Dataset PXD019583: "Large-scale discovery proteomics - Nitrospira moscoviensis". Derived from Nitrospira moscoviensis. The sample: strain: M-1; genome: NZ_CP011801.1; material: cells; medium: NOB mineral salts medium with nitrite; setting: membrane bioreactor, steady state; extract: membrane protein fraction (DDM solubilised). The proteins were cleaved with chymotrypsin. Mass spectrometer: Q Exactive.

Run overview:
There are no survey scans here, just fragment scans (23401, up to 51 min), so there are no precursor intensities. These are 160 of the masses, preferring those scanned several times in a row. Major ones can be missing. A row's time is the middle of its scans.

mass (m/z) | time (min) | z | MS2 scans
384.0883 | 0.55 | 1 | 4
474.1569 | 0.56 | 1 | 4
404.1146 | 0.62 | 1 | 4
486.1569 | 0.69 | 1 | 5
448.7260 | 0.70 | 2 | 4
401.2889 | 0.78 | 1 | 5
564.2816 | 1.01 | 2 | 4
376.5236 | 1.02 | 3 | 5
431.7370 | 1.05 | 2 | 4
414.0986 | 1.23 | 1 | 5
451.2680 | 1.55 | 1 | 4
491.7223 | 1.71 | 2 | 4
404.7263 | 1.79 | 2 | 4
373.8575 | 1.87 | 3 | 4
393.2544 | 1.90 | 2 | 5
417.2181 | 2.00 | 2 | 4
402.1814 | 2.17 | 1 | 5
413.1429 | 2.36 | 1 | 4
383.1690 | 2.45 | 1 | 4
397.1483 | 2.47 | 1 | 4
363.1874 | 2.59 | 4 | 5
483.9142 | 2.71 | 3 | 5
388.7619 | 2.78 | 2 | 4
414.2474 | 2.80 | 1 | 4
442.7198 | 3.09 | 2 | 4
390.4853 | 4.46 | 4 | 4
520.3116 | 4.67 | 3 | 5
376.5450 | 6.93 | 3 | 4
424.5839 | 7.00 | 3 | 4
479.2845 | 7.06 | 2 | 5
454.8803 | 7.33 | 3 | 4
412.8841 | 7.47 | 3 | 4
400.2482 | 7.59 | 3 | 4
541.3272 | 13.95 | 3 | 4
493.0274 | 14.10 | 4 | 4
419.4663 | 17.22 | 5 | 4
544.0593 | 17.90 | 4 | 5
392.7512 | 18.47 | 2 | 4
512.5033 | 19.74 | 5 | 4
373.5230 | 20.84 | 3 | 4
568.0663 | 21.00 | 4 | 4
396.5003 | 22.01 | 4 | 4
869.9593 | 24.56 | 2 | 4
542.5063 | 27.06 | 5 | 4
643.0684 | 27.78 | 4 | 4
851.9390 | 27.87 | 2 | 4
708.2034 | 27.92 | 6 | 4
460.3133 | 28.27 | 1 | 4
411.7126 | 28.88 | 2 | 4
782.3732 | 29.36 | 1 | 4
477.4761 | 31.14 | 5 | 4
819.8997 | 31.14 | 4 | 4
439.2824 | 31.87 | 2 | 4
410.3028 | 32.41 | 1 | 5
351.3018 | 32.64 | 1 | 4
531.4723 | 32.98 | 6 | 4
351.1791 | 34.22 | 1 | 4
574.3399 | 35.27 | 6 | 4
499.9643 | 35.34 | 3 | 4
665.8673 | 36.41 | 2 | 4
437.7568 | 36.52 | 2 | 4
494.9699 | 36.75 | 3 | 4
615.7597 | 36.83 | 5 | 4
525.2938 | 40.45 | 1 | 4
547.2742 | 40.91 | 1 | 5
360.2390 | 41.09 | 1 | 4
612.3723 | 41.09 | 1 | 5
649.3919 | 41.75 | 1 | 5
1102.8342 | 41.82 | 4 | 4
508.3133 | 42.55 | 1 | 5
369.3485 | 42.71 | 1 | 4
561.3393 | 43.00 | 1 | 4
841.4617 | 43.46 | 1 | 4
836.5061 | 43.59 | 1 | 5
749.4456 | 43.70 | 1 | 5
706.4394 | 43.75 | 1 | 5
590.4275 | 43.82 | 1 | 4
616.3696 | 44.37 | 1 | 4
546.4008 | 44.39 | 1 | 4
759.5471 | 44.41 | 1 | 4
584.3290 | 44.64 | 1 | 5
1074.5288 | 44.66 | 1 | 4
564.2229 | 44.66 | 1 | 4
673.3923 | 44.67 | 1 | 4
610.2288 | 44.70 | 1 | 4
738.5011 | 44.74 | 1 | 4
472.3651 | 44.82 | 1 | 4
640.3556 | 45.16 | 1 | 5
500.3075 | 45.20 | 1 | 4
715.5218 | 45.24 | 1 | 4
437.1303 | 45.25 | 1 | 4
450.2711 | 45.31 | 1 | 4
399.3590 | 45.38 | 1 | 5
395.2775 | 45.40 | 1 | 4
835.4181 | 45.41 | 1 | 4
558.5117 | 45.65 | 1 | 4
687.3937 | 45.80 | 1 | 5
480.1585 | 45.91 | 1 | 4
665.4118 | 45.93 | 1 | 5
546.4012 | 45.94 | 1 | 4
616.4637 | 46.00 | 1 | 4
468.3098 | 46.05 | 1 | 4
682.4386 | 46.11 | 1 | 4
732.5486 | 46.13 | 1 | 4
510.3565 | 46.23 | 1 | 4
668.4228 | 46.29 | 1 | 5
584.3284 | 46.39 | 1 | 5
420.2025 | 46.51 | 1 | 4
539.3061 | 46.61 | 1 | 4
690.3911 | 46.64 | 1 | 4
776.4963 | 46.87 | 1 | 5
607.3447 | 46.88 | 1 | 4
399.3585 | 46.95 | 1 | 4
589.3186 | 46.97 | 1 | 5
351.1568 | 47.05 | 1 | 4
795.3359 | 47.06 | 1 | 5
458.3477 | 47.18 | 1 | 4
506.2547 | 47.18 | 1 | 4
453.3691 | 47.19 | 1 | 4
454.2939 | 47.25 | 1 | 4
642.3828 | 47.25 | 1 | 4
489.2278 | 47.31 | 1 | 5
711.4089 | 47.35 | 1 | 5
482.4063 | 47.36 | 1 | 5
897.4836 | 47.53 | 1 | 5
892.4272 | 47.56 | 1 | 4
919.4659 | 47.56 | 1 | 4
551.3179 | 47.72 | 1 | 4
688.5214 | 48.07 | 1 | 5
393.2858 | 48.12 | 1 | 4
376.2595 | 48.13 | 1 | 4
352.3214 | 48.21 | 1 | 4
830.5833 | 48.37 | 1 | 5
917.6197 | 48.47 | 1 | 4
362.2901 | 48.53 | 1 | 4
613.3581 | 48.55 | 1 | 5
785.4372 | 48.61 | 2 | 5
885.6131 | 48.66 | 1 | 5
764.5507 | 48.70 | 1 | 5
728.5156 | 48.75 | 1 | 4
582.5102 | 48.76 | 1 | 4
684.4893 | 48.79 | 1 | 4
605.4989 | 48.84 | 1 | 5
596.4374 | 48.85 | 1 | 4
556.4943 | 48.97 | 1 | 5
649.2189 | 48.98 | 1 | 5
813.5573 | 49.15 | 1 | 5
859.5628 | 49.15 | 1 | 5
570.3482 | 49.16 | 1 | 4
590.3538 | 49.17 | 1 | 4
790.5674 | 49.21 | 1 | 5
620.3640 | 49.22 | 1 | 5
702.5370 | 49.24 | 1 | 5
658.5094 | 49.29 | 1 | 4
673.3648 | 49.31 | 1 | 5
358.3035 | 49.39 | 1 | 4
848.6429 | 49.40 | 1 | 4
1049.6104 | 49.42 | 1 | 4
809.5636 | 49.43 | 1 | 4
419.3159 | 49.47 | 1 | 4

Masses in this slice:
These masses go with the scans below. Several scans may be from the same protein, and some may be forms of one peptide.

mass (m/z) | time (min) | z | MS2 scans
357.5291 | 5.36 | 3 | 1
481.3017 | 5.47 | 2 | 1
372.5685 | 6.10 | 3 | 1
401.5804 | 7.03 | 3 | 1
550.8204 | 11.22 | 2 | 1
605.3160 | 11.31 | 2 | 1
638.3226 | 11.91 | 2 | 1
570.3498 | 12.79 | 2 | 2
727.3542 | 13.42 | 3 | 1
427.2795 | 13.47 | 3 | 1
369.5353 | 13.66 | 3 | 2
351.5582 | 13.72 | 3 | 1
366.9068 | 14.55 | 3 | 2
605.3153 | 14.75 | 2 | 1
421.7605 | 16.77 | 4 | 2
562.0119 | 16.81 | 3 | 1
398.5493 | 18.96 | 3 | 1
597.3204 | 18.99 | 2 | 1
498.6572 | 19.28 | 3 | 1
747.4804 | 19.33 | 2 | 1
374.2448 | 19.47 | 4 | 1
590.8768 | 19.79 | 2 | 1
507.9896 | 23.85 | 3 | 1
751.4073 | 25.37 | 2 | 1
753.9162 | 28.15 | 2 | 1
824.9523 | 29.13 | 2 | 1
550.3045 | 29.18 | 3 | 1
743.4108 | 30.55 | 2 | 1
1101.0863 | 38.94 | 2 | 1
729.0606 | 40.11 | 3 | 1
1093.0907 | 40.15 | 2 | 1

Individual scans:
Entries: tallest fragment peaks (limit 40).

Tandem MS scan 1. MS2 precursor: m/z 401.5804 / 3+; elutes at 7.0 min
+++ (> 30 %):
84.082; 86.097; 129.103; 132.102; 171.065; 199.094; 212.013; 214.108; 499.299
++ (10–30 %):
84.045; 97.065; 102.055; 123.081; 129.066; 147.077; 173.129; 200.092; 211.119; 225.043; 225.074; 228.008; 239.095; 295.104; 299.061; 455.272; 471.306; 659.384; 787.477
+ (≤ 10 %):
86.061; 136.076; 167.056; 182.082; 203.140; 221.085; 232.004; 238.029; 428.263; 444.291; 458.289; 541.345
Interpretation: SSLKKGQRVSL, probability 0.90
Peaks accounted for: y1 132.102 | y6 659.384 | y7 787.477 | y8++ 458.289 | a2 147.077 | imm(Q-NH3) 84.045 | imm(K-NH3) 84.082 | imm(L/I) 86.097

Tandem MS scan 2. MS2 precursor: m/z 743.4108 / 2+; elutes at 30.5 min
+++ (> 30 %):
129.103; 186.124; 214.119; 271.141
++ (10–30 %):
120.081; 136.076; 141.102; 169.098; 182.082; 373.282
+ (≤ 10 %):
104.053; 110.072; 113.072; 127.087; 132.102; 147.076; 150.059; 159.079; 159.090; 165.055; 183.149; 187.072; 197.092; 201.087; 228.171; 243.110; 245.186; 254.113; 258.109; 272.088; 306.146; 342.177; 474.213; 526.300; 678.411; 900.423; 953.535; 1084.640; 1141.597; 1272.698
Interpretation: NVGMGEAIQNVKLL, probability 0.99
Peaks accounted for: y1 132.102 | y2 245.186 | y3 373.282 | y10 1084.640 | y12 1272.698 | b2 214.119 | b3 271.141 | b9 900.423 | b2-NH3 197.092 | b3-NH3 254.113 | a2 186.124 | int GE-CO 159.079 | int GE 187.072 | int EA 201.087 | int VK 228.171 | int QN 243.110 | int GEA 258.109 | int QNV 342.177 | imm(M) 104.053

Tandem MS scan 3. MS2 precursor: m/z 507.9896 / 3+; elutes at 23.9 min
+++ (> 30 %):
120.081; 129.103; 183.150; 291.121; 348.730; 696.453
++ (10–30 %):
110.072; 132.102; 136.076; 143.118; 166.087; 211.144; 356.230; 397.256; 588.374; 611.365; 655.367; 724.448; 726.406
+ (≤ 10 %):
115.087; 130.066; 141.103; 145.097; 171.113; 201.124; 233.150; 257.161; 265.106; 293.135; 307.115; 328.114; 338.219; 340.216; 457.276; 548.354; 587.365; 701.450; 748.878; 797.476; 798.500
Interpretation: unidentified

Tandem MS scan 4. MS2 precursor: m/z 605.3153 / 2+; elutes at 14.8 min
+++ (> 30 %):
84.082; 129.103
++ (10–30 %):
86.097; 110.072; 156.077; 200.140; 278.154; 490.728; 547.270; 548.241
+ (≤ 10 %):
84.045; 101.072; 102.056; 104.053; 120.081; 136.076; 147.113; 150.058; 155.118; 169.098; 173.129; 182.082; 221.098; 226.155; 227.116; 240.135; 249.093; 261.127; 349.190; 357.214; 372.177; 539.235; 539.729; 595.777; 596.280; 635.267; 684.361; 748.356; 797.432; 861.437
Interpretation: M[Oxidation]TKEELIAKM, probability 0.95
Peaks accounted for: y1 150.058 | y2 278.154 | y3 349.190 | b2 249.093 | b5 635.267 | b6 748.356 | b7 861.437 | y2-NH3 261.127 | b6-CH4SO 684.361 | a2 221.098 | imm(E-H2O) 84.045 | imm(K-NH3) 84.082 | imm(L/I) 86.097 | imm(E) 102.056 | imm(M) 104.053

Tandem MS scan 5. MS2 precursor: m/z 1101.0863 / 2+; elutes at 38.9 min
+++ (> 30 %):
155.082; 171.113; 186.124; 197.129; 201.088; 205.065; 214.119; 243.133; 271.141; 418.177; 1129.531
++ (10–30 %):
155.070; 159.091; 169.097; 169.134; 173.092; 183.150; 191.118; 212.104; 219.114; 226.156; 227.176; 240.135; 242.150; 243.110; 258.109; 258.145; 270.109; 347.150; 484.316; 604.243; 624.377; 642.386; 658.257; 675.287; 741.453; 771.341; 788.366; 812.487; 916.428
Interpretation: NVGM[Oxidation]GEAIQNVKLLESAVAEL, probability 0.90
Peaks accounted for: b2 214.119 | b3 271.141 | b4 418.177 | b6 604.243 | b7 675.287 | b8 788.366 | b9 916.428 | b11 1129.531 | y2-H2O 243.133 | b7-NH3 658.257 | b8-NH3 771.341 | a2 186.124 | int AV 171.113 | int EA-CO 173.092 | int EA 201.088 | int GM[Oxidation] 205.065 | int LL 227.176 | int SAV-H2O 240.135 | int IQ 242.150 | int QN 243.110 | int GEA 258.109 | int SAV 258.145 | int KLLE 484.316

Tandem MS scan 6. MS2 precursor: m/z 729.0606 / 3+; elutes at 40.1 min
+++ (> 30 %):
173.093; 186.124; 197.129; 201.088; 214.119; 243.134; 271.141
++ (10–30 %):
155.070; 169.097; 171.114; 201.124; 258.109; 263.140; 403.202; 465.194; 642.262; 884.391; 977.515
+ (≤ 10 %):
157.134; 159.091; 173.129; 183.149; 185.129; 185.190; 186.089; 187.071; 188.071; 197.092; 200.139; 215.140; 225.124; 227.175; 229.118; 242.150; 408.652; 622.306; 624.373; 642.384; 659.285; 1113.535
Relative to scan 5, the neutral mass is about 16.00 Da lighter. Shared peaks include that scan's b2 and b3. Shifted by that mass: scan 5's b7 to 659.285, b11 to 1113.535.
Interpretation: NVGMGEAIQNVKLLESAVAEL, probability 0.60
Peaks accounted for: b2 214.119 | b3 271.141 | b7 659.285 | b11 1113.535 | y2-H2O 243.134 | y19-H2O++ 977.515 | b2-NH3 197.092 | b7-NH3 642.262 | a2 186.124 | int AI-CO 157.134 | int AV 171.114 | int EA-CO 173.093 | int AI 185.129 | int GE 187.071 | int EA 201.088 | int LL 227.175 | int IQ 242.150 | int GEA 258.109

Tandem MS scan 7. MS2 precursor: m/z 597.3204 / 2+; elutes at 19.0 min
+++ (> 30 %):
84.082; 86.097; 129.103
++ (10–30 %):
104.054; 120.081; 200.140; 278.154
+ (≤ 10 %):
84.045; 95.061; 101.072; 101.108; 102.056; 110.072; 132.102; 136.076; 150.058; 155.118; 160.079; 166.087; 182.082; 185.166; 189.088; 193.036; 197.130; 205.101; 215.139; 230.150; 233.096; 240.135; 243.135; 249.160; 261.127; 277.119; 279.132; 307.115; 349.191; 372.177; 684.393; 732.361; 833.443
Relative to scan 4, the neutral mass is about 15.99 Da lighter. Recurring here: scan 4's y1, y2 and y3. Moved by the same mass: scan 4's b2 to 233.096, b6 to 732.361.
Interpretation: MTKEELIAKM, probability 0.90
Peaks accounted for: y1 150.058 | y2 278.154 | y3 349.191 | y7 833.443 | b2 233.096 | b6 732.361 | y2-NH3 261.127 | a2 205.101 | int EEL 372.177 | imm(E-H2O) 84.045 | imm(K-NH3) 84.082 | imm(L/I) 86.097 | imm(K) 101.108 | imm(E) 102.056 | imm(M) 104.054

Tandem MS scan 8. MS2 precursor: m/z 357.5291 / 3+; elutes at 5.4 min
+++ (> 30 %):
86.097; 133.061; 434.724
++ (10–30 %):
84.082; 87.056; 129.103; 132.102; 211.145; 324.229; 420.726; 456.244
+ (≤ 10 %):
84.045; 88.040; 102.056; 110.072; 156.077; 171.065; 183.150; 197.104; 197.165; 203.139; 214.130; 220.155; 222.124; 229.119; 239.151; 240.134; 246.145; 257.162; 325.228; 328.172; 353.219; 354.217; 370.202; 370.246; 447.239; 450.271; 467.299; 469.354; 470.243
Interpretation: GRNPRTGEAL, probability 0.99
Peaks accounted for: y1 132.102 | y2 203.139 | b2 214.130 | b3 328.172 | b7++ 370.202 | b8++ 434.724 | b9++ 470.243 | b2-NH3 197.104 | b3-NH3++ 156.077 | imm(E-H2O) 84.045 | imm(L/I) 86.097 | imm(N) 87.056 | imm(E) 102.056

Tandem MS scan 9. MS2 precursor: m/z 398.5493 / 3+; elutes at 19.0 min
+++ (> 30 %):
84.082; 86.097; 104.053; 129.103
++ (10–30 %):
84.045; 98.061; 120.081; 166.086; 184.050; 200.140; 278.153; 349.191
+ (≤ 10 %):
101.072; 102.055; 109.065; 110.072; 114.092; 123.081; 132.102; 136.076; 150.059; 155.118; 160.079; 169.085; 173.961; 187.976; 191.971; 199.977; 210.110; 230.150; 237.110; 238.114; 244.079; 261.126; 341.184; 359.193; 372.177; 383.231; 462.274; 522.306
The same neutral mass as scan 7, in a different charge state and at about the same time. Recurring here: that scan's y1, y2 and y3.
Interpretation: MTKEELIAKM, probability 0.85
Peaks accounted for: y1 150.059 | y2 278.153 | y3 349.191 | y4 462.274 | y2-NH3 261.126 | b4-NH3++ 237.110 | int TKE-H2O 341.184 | int TKE 359.193 | int EEL 372.177 | imm(E-H2O) 84.045 | imm(K-NH3) 84.082 | imm(L/I) 86.097 | imm(E) 102.055 | imm(M) 104.053

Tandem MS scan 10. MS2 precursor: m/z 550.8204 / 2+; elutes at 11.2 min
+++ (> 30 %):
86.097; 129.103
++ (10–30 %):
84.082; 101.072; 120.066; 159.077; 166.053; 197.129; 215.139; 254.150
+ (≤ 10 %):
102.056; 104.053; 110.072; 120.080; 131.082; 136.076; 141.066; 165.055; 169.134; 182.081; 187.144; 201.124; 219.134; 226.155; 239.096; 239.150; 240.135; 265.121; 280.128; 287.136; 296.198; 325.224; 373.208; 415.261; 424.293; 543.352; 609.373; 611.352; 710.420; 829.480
Interpretation: GTITGQKPVVT, probability 0.99
Peaks accounted for: y1 120.066 | y2 219.134 | y5 543.352 | y8 829.480 | b2 159.077 | b4 373.208 | y1-H2O 102.056 | y2-H2O 201.124 | y7-H2O 710.420 | b2-H2O 141.066 | b3-H2O 254.150 | a2 131.082 | int PV-CO 169.134 | int TI-CO 187.144 | int PV 197.129 | int TI 215.139 | int KP 226.155 | int TGQ 287.136 | int PVV 296.198 | int KPV 325.224 | int KPVV 424.293 | imm(K-NH3) 84.082 | imm(L/I) 86.097 | imm(Q) 101.072

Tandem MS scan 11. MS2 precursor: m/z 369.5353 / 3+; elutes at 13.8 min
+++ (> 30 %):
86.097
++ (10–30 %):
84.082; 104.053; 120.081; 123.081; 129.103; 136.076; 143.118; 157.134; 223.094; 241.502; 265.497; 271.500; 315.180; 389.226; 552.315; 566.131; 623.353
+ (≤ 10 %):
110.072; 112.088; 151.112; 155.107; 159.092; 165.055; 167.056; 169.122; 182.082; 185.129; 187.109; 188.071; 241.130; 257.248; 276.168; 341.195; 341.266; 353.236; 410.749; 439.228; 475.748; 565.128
Interpretation: RPRLRDMY, probability 0.50
Peaks accounted for: y1 182.082 | y7++ 475.748 | b6-NH3++ 389.226 | imm(L/I) 86.097 | imm(M) 104.053 | imm(R-NH3) 112.088 | imm(Y) 136.076

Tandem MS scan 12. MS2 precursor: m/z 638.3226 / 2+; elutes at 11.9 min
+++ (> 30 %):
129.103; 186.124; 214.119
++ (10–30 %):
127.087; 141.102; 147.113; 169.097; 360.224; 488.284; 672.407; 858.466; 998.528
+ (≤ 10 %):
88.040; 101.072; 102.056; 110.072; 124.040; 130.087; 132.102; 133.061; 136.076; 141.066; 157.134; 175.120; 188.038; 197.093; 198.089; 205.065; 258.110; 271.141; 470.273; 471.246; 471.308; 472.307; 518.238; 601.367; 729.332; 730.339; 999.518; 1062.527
Compared with scan 2, this peptide measures about 210.18 Da lighter. Recurring here: scan 2's b2 and b3. Moved by the same mass: that scan's y12 to 1062.527 (y10 here).
Interpretation: NVGM[Oxidation]GEAIQNVK, probability 0.99
Peaks accounted for: y1 147.113 | y3 360.224 | y4 488.284 | y5 601.367 | y6 672.407 | y8 858.466 | y10 1062.527 | b2 214.119 | b3 271.141 | y1-H2O 129.103 | y1-NH3 130.087 | y4-H2O 470.273 | y10-CH4SO 998.528 | b2-NH3 197.093 | a2 186.124 | int GM[Oxidation] 205.065 | int GEA 258.110 | imm(Q) 101.072 | imm(E) 102.056

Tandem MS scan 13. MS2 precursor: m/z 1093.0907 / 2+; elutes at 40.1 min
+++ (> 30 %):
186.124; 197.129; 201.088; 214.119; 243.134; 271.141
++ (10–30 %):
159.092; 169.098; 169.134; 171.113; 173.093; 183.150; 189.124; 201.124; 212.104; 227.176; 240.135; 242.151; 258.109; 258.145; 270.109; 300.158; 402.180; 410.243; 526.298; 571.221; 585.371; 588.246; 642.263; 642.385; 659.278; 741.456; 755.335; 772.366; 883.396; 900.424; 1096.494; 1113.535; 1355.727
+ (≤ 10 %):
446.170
Compared with scan 5, the neutral mass is about 15.99 Da lighter. The peaks in common include scan 5's b2 and b3. Shifted by that mass: scan 5's b4 to 402.180, b6 to 588.246, b8 to 772.366, b9 to 900.424, b11 to 1113.535.
Interpretation: NVGMGEAIQNVKLLESAVAEL, probability 0.90
Peaks accounted for: b2 214.119 | b3 271.141 | b4 402.180 | b6 588.246 | b7 659.278 | b8 772.366 | b9 900.424 | b11 1113.535 | y2-H2O 243.134 | b6-NH3 571.221 | b7-NH3 642.263 | b8-NH3 755.335 | b9-NH3 883.396 | a2 186.124 | int AV 171.113 | int EA-CO 173.093 | int EA 201.088 | int LL 227.176 | int SAV-H2O 240.135 | int IQ 242.151 | int GEA 258.109 | int SAV 258.145

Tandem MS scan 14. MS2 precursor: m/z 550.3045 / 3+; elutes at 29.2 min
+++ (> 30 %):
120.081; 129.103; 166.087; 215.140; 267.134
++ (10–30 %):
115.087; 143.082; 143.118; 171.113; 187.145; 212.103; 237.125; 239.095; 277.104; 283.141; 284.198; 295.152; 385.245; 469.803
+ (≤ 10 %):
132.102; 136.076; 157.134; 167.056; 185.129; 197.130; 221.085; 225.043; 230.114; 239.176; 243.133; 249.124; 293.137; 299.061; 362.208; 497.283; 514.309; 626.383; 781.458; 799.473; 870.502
Interpretation: AASAGITKVAAGTALEAF, probability 0.90
Peaks accounted for: y1 166.087 | y2 237.125 | b2 143.082 | b3 230.114 | b9 799.473 | b10 870.502 | b3-H2O 212.103 | b4-H2O 283.141 | b9-H2O 781.458 | a2 115.087 | int GI-CO 143.118 | int AL-CO 157.134 | int GI 171.113 | int AL 185.129 | int IT-CO 187.145 | int IT-H2O 197.130 | int IT 215.140 | int LE 243.133 | imm(F) 120.081

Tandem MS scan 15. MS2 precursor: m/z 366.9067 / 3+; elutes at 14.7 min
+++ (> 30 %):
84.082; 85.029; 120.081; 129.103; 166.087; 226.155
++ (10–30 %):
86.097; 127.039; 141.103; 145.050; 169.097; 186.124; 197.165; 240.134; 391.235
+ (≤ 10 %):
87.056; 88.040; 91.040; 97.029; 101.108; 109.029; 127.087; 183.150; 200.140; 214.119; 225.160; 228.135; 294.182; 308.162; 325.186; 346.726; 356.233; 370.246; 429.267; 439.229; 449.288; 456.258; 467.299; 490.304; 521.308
Interpretation: KIPAAKVPKF, probability 0.99
Peaks accounted for: y1 166.087 | y2 294.182 | y3 391.235 | y4 490.304 | y8++ 429.267 | b2-NH3 225.160 | a1 101.108 | int PAA 240.134 | int AAKV 370.246 | int PAAKV 467.299 | imm(K-NH3) 84.082 | imm(L/I) 86.097 | imm(F) 120.081

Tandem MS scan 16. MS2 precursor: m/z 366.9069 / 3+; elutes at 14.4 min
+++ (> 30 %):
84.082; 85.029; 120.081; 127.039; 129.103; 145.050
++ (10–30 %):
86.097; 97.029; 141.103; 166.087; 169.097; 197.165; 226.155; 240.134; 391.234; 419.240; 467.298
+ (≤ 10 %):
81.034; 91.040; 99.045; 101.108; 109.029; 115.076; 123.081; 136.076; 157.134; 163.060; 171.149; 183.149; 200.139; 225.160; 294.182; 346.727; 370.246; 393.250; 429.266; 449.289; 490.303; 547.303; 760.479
The same precursor as scan 15 and at about the same time. Recurring here: scan 15's y1, y2, y3, y4 and y8++.
Interpretation: KIPAAKVPKF, probability 0.99
Peaks accounted for: y1 166.087 | y2 294.182 | y3 391.234 | y4 490.303 | y7 760.479 | y8++ 429.266 | b2-NH3 225.160 | b4-NH3 393.250 | a1 101.108 | imm(K-NH3) 84.082 | imm(L/I) 86.097 | imm(F) 120.081

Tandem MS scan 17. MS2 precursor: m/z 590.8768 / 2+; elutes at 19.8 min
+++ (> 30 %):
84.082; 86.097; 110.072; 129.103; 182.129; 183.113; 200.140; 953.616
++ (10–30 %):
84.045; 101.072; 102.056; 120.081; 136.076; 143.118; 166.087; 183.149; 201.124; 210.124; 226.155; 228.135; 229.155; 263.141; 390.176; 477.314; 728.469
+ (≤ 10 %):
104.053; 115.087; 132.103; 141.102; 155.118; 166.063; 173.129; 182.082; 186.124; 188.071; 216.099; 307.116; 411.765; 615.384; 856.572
Interpretation: QVPKLERVVL, probability 0.99
Peaks accounted for: y1 132.103 | y5 615.384 | y6 728.469 | y7 856.572 | y8 953.616 | y8++ 477.314 | b2 228.135 | b2-H2O 210.124 | a1 101.072 | a2 200.140 | imm(E-H2O) 84.045 | imm(K-NH3) 84.082 | imm(L/I) 86.097 | imm(E) 102.056

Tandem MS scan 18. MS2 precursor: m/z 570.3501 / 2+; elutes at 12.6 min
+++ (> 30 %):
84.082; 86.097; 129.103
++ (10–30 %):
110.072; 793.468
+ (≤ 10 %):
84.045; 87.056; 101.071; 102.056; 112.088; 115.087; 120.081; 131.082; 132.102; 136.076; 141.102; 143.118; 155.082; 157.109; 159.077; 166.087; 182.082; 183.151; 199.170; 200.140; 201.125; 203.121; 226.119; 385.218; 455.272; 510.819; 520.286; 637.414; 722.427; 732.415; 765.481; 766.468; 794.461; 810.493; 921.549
Interpretation: RQGLPIGAKVT, probability 0.90
Peaks accounted for: b4 455.272 | b7 722.427 | b8 793.468 | b10++ 510.819 | y1-H2O 102.056 | y2-H2O 201.125 | imm(Q-NH3) 84.045 | imm(K-NH3) 84.082 | imm(L/I) 86.097 | imm(Q) 101.071 | imm(R-NH3) 112.088

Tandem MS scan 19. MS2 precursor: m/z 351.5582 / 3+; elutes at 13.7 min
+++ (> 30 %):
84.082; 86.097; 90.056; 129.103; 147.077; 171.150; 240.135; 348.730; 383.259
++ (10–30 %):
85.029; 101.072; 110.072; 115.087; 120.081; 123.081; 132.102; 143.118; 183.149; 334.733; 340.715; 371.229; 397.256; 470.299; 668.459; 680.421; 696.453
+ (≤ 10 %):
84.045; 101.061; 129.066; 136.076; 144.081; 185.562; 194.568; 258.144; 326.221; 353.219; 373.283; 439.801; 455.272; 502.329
Interpretation: KLRQGLPIGA, probability 0.99
Peaks accounted for: y1 90.056 | y2 147.077 | y5 470.299 | b6 696.453 | b6++ 348.730 | b7++ 397.256 | y2-H2O 129.066 | a6 668.459 | int LRQG 455.272 | imm(Q-NH3) 84.045 | imm(K-NH3) 84.082 | imm(L/I) 86.097 | imm(Q) 101.072

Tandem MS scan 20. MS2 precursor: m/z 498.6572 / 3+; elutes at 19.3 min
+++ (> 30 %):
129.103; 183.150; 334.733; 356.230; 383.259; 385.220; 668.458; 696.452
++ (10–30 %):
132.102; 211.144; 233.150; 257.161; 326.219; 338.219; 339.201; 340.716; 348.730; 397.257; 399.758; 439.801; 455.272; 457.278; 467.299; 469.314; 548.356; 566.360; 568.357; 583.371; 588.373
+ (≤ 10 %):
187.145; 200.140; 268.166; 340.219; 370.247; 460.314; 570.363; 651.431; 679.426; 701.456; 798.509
Compared with scan 19, this peptide measures about 441.30 Da heavier. Recurring here: that scan's b6, b6++ and b7++. Moved by the same mass: that scan's y2 to 588.373 (y6 here).
Interpretation: KLRQGLPIGAKVTL, probability 0.99
Peaks accounted for: y1 132.102 | y2 233.150 | y4 460.314 | y6 588.373 | y7 701.456 | y8 798.509 | y8++ 399.758 | b5 583.371 | b6 696.452 | b6++ 348.730 | b7++ 397.257 | y6-H2O 570.363 | b6-NH3 679.426 | b6-NH3++ 340.219 | a6 668.458 | int GAK 257.161 | int GLP 268.166 | int PIGA 339.201 | int GAKV 356.230 | int IGAK 370.247 | int LRQG 455.272 | int PIGAK 467.299

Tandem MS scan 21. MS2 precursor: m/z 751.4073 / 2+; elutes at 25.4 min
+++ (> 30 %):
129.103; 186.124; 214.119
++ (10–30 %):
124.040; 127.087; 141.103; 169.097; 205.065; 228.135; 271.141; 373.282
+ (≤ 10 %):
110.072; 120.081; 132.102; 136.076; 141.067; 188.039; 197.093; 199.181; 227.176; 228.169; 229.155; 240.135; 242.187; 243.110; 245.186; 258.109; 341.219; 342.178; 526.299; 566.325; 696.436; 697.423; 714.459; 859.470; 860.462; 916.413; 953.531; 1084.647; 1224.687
Compared with scan 2, this peptide measures about 15.99 Da heavier. Recurring here: that scan's b2, b3, y1, y2, y3 and y10. Shifted by that mass: that scan's b9 to 916.413.
Interpretation: NVGM[Oxidation]GEAIQNVKLL, probability 0.99
Peaks accounted for: y1 132.102 | y2 245.186 | y3 373.282 | y6 714.459 | y10 1084.647 | b2 214.119 | b3 271.141 | b9 916.413 | y2-H2O 227.176 | y6-NH3 697.423 | b2-NH3 197.093 | a2 186.124 | int GM[Oxidation] 205.065 | int VK 228.169 | int KL 242.187 | int QN 243.110 | int GEA 258.109 | int QNV 342.178

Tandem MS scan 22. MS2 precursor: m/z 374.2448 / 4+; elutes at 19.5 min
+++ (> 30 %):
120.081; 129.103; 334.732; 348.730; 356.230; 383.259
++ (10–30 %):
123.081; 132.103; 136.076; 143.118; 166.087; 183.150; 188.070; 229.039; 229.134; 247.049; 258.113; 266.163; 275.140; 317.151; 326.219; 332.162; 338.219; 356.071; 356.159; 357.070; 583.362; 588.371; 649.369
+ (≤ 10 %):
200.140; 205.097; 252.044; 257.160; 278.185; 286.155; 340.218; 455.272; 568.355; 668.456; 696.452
The same neutral mass as scan 20, at another charge and at about the same time. Recurring here: that scan's b5, b6, b6++, y1 and y6.
Interpretation: KLRQGLPIGAKVTL, probability 0.90
Peaks accounted for: y1 132.103 | y6 588.371 | b5 583.362 | b6 696.452 | b6++ 348.730 | b6-NH3++ 340.218 | a6 668.456

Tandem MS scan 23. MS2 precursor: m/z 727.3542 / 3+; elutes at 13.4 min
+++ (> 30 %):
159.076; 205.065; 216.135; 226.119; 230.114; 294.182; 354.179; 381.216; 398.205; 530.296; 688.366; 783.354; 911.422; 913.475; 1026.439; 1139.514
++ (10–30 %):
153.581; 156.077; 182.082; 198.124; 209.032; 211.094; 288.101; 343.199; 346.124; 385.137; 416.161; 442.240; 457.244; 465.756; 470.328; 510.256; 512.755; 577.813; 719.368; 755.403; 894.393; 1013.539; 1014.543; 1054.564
Interpretation: SAKKDSAPQQLDQGSEESKF, probability 0.99
Peaks accounted for: y2 294.182 | y3 381.216 | y4 510.256 | y7 783.354 | y8 911.422 | y9 1026.439 | y10 1139.514 | b2 159.076 | b5 530.296 | b7 688.366 | b9 913.475 | b9++ 457.244 | b11++ 577.813 | y8-NH3 894.393 | b10-NH3++ 512.755 | int PQ-CO 198.124 | int SK 216.135 | int PQ 226.119 | int SEE 346.124 | int PQQ 354.179

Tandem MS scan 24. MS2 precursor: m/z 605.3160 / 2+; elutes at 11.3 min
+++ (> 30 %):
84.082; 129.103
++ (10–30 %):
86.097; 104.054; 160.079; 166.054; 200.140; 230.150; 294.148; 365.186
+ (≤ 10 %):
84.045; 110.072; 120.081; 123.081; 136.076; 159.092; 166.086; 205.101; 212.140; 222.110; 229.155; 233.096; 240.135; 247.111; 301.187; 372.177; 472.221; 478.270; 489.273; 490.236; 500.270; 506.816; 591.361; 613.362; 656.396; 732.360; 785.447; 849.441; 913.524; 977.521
Relative to scan 7, this peptide measures about 15.99 Da heavier. Shared peaks include that scan's b2 and b6. Shifted by that mass: scan 7's y1 to 166.054, y2 to 294.148, y3 to 365.186, y7 to 849.441.
Interpretation: MTKEELIAKM[Oxidation], probability 0.99
Peaks accounted for: y1 166.054 | y2 294.148 | y3 365.186 | y4 478.270 | y7 849.441 | y8++ 489.273 | b2 233.096 | b4 490.236 | b6 732.360 | y2-CH4SO 230.150 | y3-CH4SO 301.187 | y6-CH4SO 656.396 | y7-CH4SO 785.447 | b4-H2O 472.221 | a2 205.101 | int EEL 372.177 | int KEEL 500.270 | imm(E-H2O) 84.045 | imm(K-NH3) 84.082 | imm(L/I) 86.097 | imm(M) 104.054

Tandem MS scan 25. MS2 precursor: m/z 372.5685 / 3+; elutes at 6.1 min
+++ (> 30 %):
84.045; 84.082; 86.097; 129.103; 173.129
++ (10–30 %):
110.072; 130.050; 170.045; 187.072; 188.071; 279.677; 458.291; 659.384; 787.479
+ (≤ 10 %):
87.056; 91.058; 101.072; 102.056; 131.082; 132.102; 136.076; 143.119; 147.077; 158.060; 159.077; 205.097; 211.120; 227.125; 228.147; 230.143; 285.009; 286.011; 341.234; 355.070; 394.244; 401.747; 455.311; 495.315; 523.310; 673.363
Relative to scan 1, the neutral mass is about 87.04 Da lighter. Recurring here: that scan's y1, y6, y7 and y8++.
Interpretation: SLKKGQRVSL, probability 0.90
Peaks accounted for: y1 132.102 | y6 659.384 | y7 787.479 | y7++ 394.244 | y8++ 458.291 | a2 173.129 | imm(Q-NH3) 84.045 | imm(K-NH3) 84.082 | imm(L/I) 86.097 | imm(Q) 101.072

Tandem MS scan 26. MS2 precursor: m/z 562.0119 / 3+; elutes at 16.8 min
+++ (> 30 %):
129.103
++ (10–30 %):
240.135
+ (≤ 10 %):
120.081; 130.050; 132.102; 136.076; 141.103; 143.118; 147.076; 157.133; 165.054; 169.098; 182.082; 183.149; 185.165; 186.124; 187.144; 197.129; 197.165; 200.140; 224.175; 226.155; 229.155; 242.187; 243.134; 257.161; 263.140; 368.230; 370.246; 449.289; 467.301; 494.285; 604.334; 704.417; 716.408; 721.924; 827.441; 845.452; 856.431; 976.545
Interpretation: KIPAAKVPKFSAGKEL, probability 0.90
Peaks accounted for: y1 132.102 | y6 604.334 | y9 976.545 | y14++ 721.924 | b2 242.187 | y2-H2O 243.134 | b2-H2O 224.175 | b4-NH3++ 197.129 | imm(F) 120.081

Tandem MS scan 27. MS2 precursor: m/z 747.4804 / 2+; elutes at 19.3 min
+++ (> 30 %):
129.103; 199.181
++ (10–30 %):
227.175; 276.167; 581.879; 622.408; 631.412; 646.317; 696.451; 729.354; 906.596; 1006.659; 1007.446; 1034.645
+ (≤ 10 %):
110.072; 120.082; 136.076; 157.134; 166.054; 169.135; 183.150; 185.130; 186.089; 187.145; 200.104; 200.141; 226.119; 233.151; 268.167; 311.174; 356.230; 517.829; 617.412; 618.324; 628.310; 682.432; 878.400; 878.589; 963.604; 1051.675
Interpretation: KLRQGLPIGAKVTL, probability 0.90
Peaks accounted for: y2 233.151 | b6 696.451 | b8 906.596 | b9 963.604 | b10 1034.645 | b10++ 517.829 | b11++ 581.879 | b12++ 631.412 | b12-H2O++ 622.408 | a10 1006.659 | int GLP 268.167 | int GAKV 356.230

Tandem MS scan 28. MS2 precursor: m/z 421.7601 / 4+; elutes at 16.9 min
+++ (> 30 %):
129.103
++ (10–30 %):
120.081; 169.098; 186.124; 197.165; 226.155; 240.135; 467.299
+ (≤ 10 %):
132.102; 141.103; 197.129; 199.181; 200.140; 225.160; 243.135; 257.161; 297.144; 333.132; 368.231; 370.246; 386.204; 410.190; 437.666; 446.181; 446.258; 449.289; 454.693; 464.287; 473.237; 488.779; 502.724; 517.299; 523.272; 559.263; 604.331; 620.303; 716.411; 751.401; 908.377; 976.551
Same neutral mass as scan 26, in a different charge state and at about the same time. The peaks in common include that scan's y1, y6 and y9.
Interpretation: KIPAAKVPKFSAGKEL, probability 0.90
Peaks accounted for: y1 132.102 | y4 446.258 | y5 517.299 | y6 604.331 | y7 751.401 | y9 976.551 | y9++ 488.779 | y2-H2O 243.135 | b2-NH3 225.160 | b4-NH3++ 197.129 | b5-NH3 464.287 | imm(F) 120.081

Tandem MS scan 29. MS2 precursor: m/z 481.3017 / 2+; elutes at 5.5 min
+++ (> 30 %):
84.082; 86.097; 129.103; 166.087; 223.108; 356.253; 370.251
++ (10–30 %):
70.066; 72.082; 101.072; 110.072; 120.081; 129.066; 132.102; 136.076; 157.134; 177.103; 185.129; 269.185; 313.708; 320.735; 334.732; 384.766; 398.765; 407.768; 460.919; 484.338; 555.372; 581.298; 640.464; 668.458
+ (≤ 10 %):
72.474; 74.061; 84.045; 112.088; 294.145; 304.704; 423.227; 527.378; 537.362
Interpretation: RAKKAIAGF, probability 0.99
Peaks accounted for: y1 166.087 | y2 223.108 | y3 294.145 | b4 484.338 | b5 555.372 | b6 668.458 | b6++ 334.732 | b7++ 370.251 | b8++ 398.765 | b5-H2O 537.362 | b5-H2O++ 269.185 | a5 527.378 | a6 640.464 | int AG-CO 101.072 | int AG 129.066 | int AI-CO 157.134 | int AI 185.129 | imm(K-NH3) 84.082 | imm(L/I) 86.097 | imm(R-NH3) 112.088 | imm(F) 120.081

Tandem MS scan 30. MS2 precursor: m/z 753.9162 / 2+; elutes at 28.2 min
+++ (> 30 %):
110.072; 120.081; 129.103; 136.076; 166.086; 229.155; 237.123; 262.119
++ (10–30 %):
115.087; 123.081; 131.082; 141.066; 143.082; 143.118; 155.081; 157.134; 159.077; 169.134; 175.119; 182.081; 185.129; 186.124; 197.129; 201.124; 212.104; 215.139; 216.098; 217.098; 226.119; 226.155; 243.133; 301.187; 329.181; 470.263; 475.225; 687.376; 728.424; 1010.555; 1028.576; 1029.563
Against scan 14, the neutral mass is about 142.07 Da lighter. The peaks in common include scan 14's y1 and y2. Shifted by that mass: scan 14's b10 to 728.424 (b8 here).
Interpretation: SAGITKVAAGTALEAF, probability 0.90
Peaks accounted for: y1 166.086 | y2 237.123 | b2 159.077 | b3 216.098 | b4 329.181 | b8 728.424 | b12 1028.576 | b2-H2O 141.066 | b11-H2O++ 470.263 | b12-H2O 1010.555 | a2 131.082 | a4 301.187 | imm(F) 120.081

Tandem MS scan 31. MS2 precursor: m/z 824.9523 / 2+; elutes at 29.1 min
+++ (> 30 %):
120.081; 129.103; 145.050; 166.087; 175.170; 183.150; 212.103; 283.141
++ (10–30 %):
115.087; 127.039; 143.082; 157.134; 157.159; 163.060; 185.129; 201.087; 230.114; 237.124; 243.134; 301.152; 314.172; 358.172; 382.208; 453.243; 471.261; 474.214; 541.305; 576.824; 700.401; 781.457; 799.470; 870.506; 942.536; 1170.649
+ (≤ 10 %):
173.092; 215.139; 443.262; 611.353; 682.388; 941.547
The same neutral mass as scan 14, at another charge and at about the same time. The peaks in common include that scan's b2, b3, b9, b10, y1 and y2.
Interpretation: AASAGITKVAAGTALEAF, probability 0.99
Peaks accounted for: y1 166.087 | y2 237.124 | b2 143.082 | b3 230.114 | b4 301.152 | b5 358.172 | b6 471.261 | b8 700.401 | b9 799.470 | b10 870.506 | b11 941.547 | b14 1170.649 | b3-H2O 212.103 | b4-H2O 283.141 | b6-H2O 453.243 | b8-H2O 682.388 | b9-H2O 781.457 | b13-H2O++ 541.305 | b14-H2O++ 576.824 | a2 115.087 | a6 443.262 | int AL-CO 157.134 | int TA 173.092 | int AL 185.129 | int EA 201.087 | int IT 215.139 | int LE 243.134 | int ALE 314.172 | imm(F) 120.081

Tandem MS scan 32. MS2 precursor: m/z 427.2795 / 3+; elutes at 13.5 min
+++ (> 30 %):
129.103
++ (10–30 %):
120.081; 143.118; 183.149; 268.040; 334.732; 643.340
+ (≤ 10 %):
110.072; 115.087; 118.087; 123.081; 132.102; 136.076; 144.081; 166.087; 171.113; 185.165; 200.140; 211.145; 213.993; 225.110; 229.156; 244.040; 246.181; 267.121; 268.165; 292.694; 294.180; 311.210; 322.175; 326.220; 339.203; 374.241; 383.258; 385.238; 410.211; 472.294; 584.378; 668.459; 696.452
Relative to scan 20, this peptide measures about 214.13 Da lighter. Shared peaks include that scan's b6. Shifted by that mass, divided by the ion's charge: that scan's y4 to 246.181 (y2 here), y6 to 374.241 (y4 here), y8 to 584.378 (y6 here), y8++ to 292.694 (y6++ here).
Interpretation: KLRQGLPIGAKV, probability 0.90
Peaks accounted for: y1 118.087 | y2 246.181 | y4 374.241 | y6 584.378 | y6++ 292.694 | b6 696.452 | y2-NH3 229.156 | a6 668.459

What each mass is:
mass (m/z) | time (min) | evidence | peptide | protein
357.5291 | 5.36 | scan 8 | GRNPRTGEAL | hupB
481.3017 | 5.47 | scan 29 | RAKKAIAGF | rplE
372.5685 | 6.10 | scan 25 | SLKKGQRVSL | hupB
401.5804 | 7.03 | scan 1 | SSLKKGQRVSL | hupB
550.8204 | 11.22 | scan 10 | GTITGQKPVVT | rplE
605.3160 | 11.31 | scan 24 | MTKEELIAKM[Oxidation] | hupB
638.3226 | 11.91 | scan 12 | NVGM[Oxidation]GEAIQNVK | rplE
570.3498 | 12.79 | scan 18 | RQGLPIGAKVT | rplE
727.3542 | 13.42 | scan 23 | SAKKDSAPQQLDQGSEESKF | rplE
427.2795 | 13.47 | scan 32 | KLRQGLPIGAKV | rplE
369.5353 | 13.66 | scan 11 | RPRLRDMY (uncertain) | rplE, if the peptide is right
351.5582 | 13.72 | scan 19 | KLRQGLPIGA | rplE
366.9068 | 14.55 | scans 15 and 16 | KIPAAKVPKF | hupB
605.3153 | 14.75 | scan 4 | M[Oxidation]TKEELIAKM | hupB
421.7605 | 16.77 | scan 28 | KIPAAKVPKFSAGKEL | hupB
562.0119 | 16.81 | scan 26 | KIPAAKVPKFSAGKEL | hupB
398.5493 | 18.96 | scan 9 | MTKEELIAKM | hupB
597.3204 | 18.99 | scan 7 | MTKEELIAKM | hupB
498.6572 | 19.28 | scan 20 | KLRQGLPIGAKVTL | rplE
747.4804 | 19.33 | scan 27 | KLRQGLPIGAKVTL | rplE
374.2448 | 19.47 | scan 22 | KLRQGLPIGAKVTL | rplE
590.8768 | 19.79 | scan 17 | QVPKLERVVL | rplE
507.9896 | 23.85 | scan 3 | unlabelled | -
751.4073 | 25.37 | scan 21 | NVGM[Oxidation]GEAIQNVKLL | rplE
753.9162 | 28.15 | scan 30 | SAGITKVAAGTALEAF | hupB
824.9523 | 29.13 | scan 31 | AASAGITKVAAGTALEAF | hupB
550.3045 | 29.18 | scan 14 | AASAGITKVAAGTALEAF | hupB
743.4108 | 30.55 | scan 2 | NVGMGEAIQNVKLL | rplE
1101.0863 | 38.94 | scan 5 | NVGM[Oxidation]GEAIQNVKLLESAVAEL | rplE
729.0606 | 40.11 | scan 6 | NVGMGEAIQNVKLLESAVAEL (uncertain) | rplE, if the peptide is right
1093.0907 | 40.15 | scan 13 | NVGMGEAIQNVKLLESAVAEL | rplE

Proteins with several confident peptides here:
- Scans 1, 4, 7, 8, 9, 14, 15, 16, 24, 25, 26, 28, 30 and 31: 8 peptides of HU, DNA-binding transcriptional regulator, beta subunit (hupB, A0A0K2G735). These scans cover residues 1-28, 34-44 and 60-85 of its 90 residues.
- Scans 2, 5, 10, 12, 13, 17, 18, 19, 20, 21, 22, 23, 27, 29 and 32: 11 peptides of Large ribosomal subunit protein uL5 (rplE, A0A0K2G9J7). These scans cover residues 17-36 and 63-127 of its 215 residues. Scans 6 and 11 may belong here too.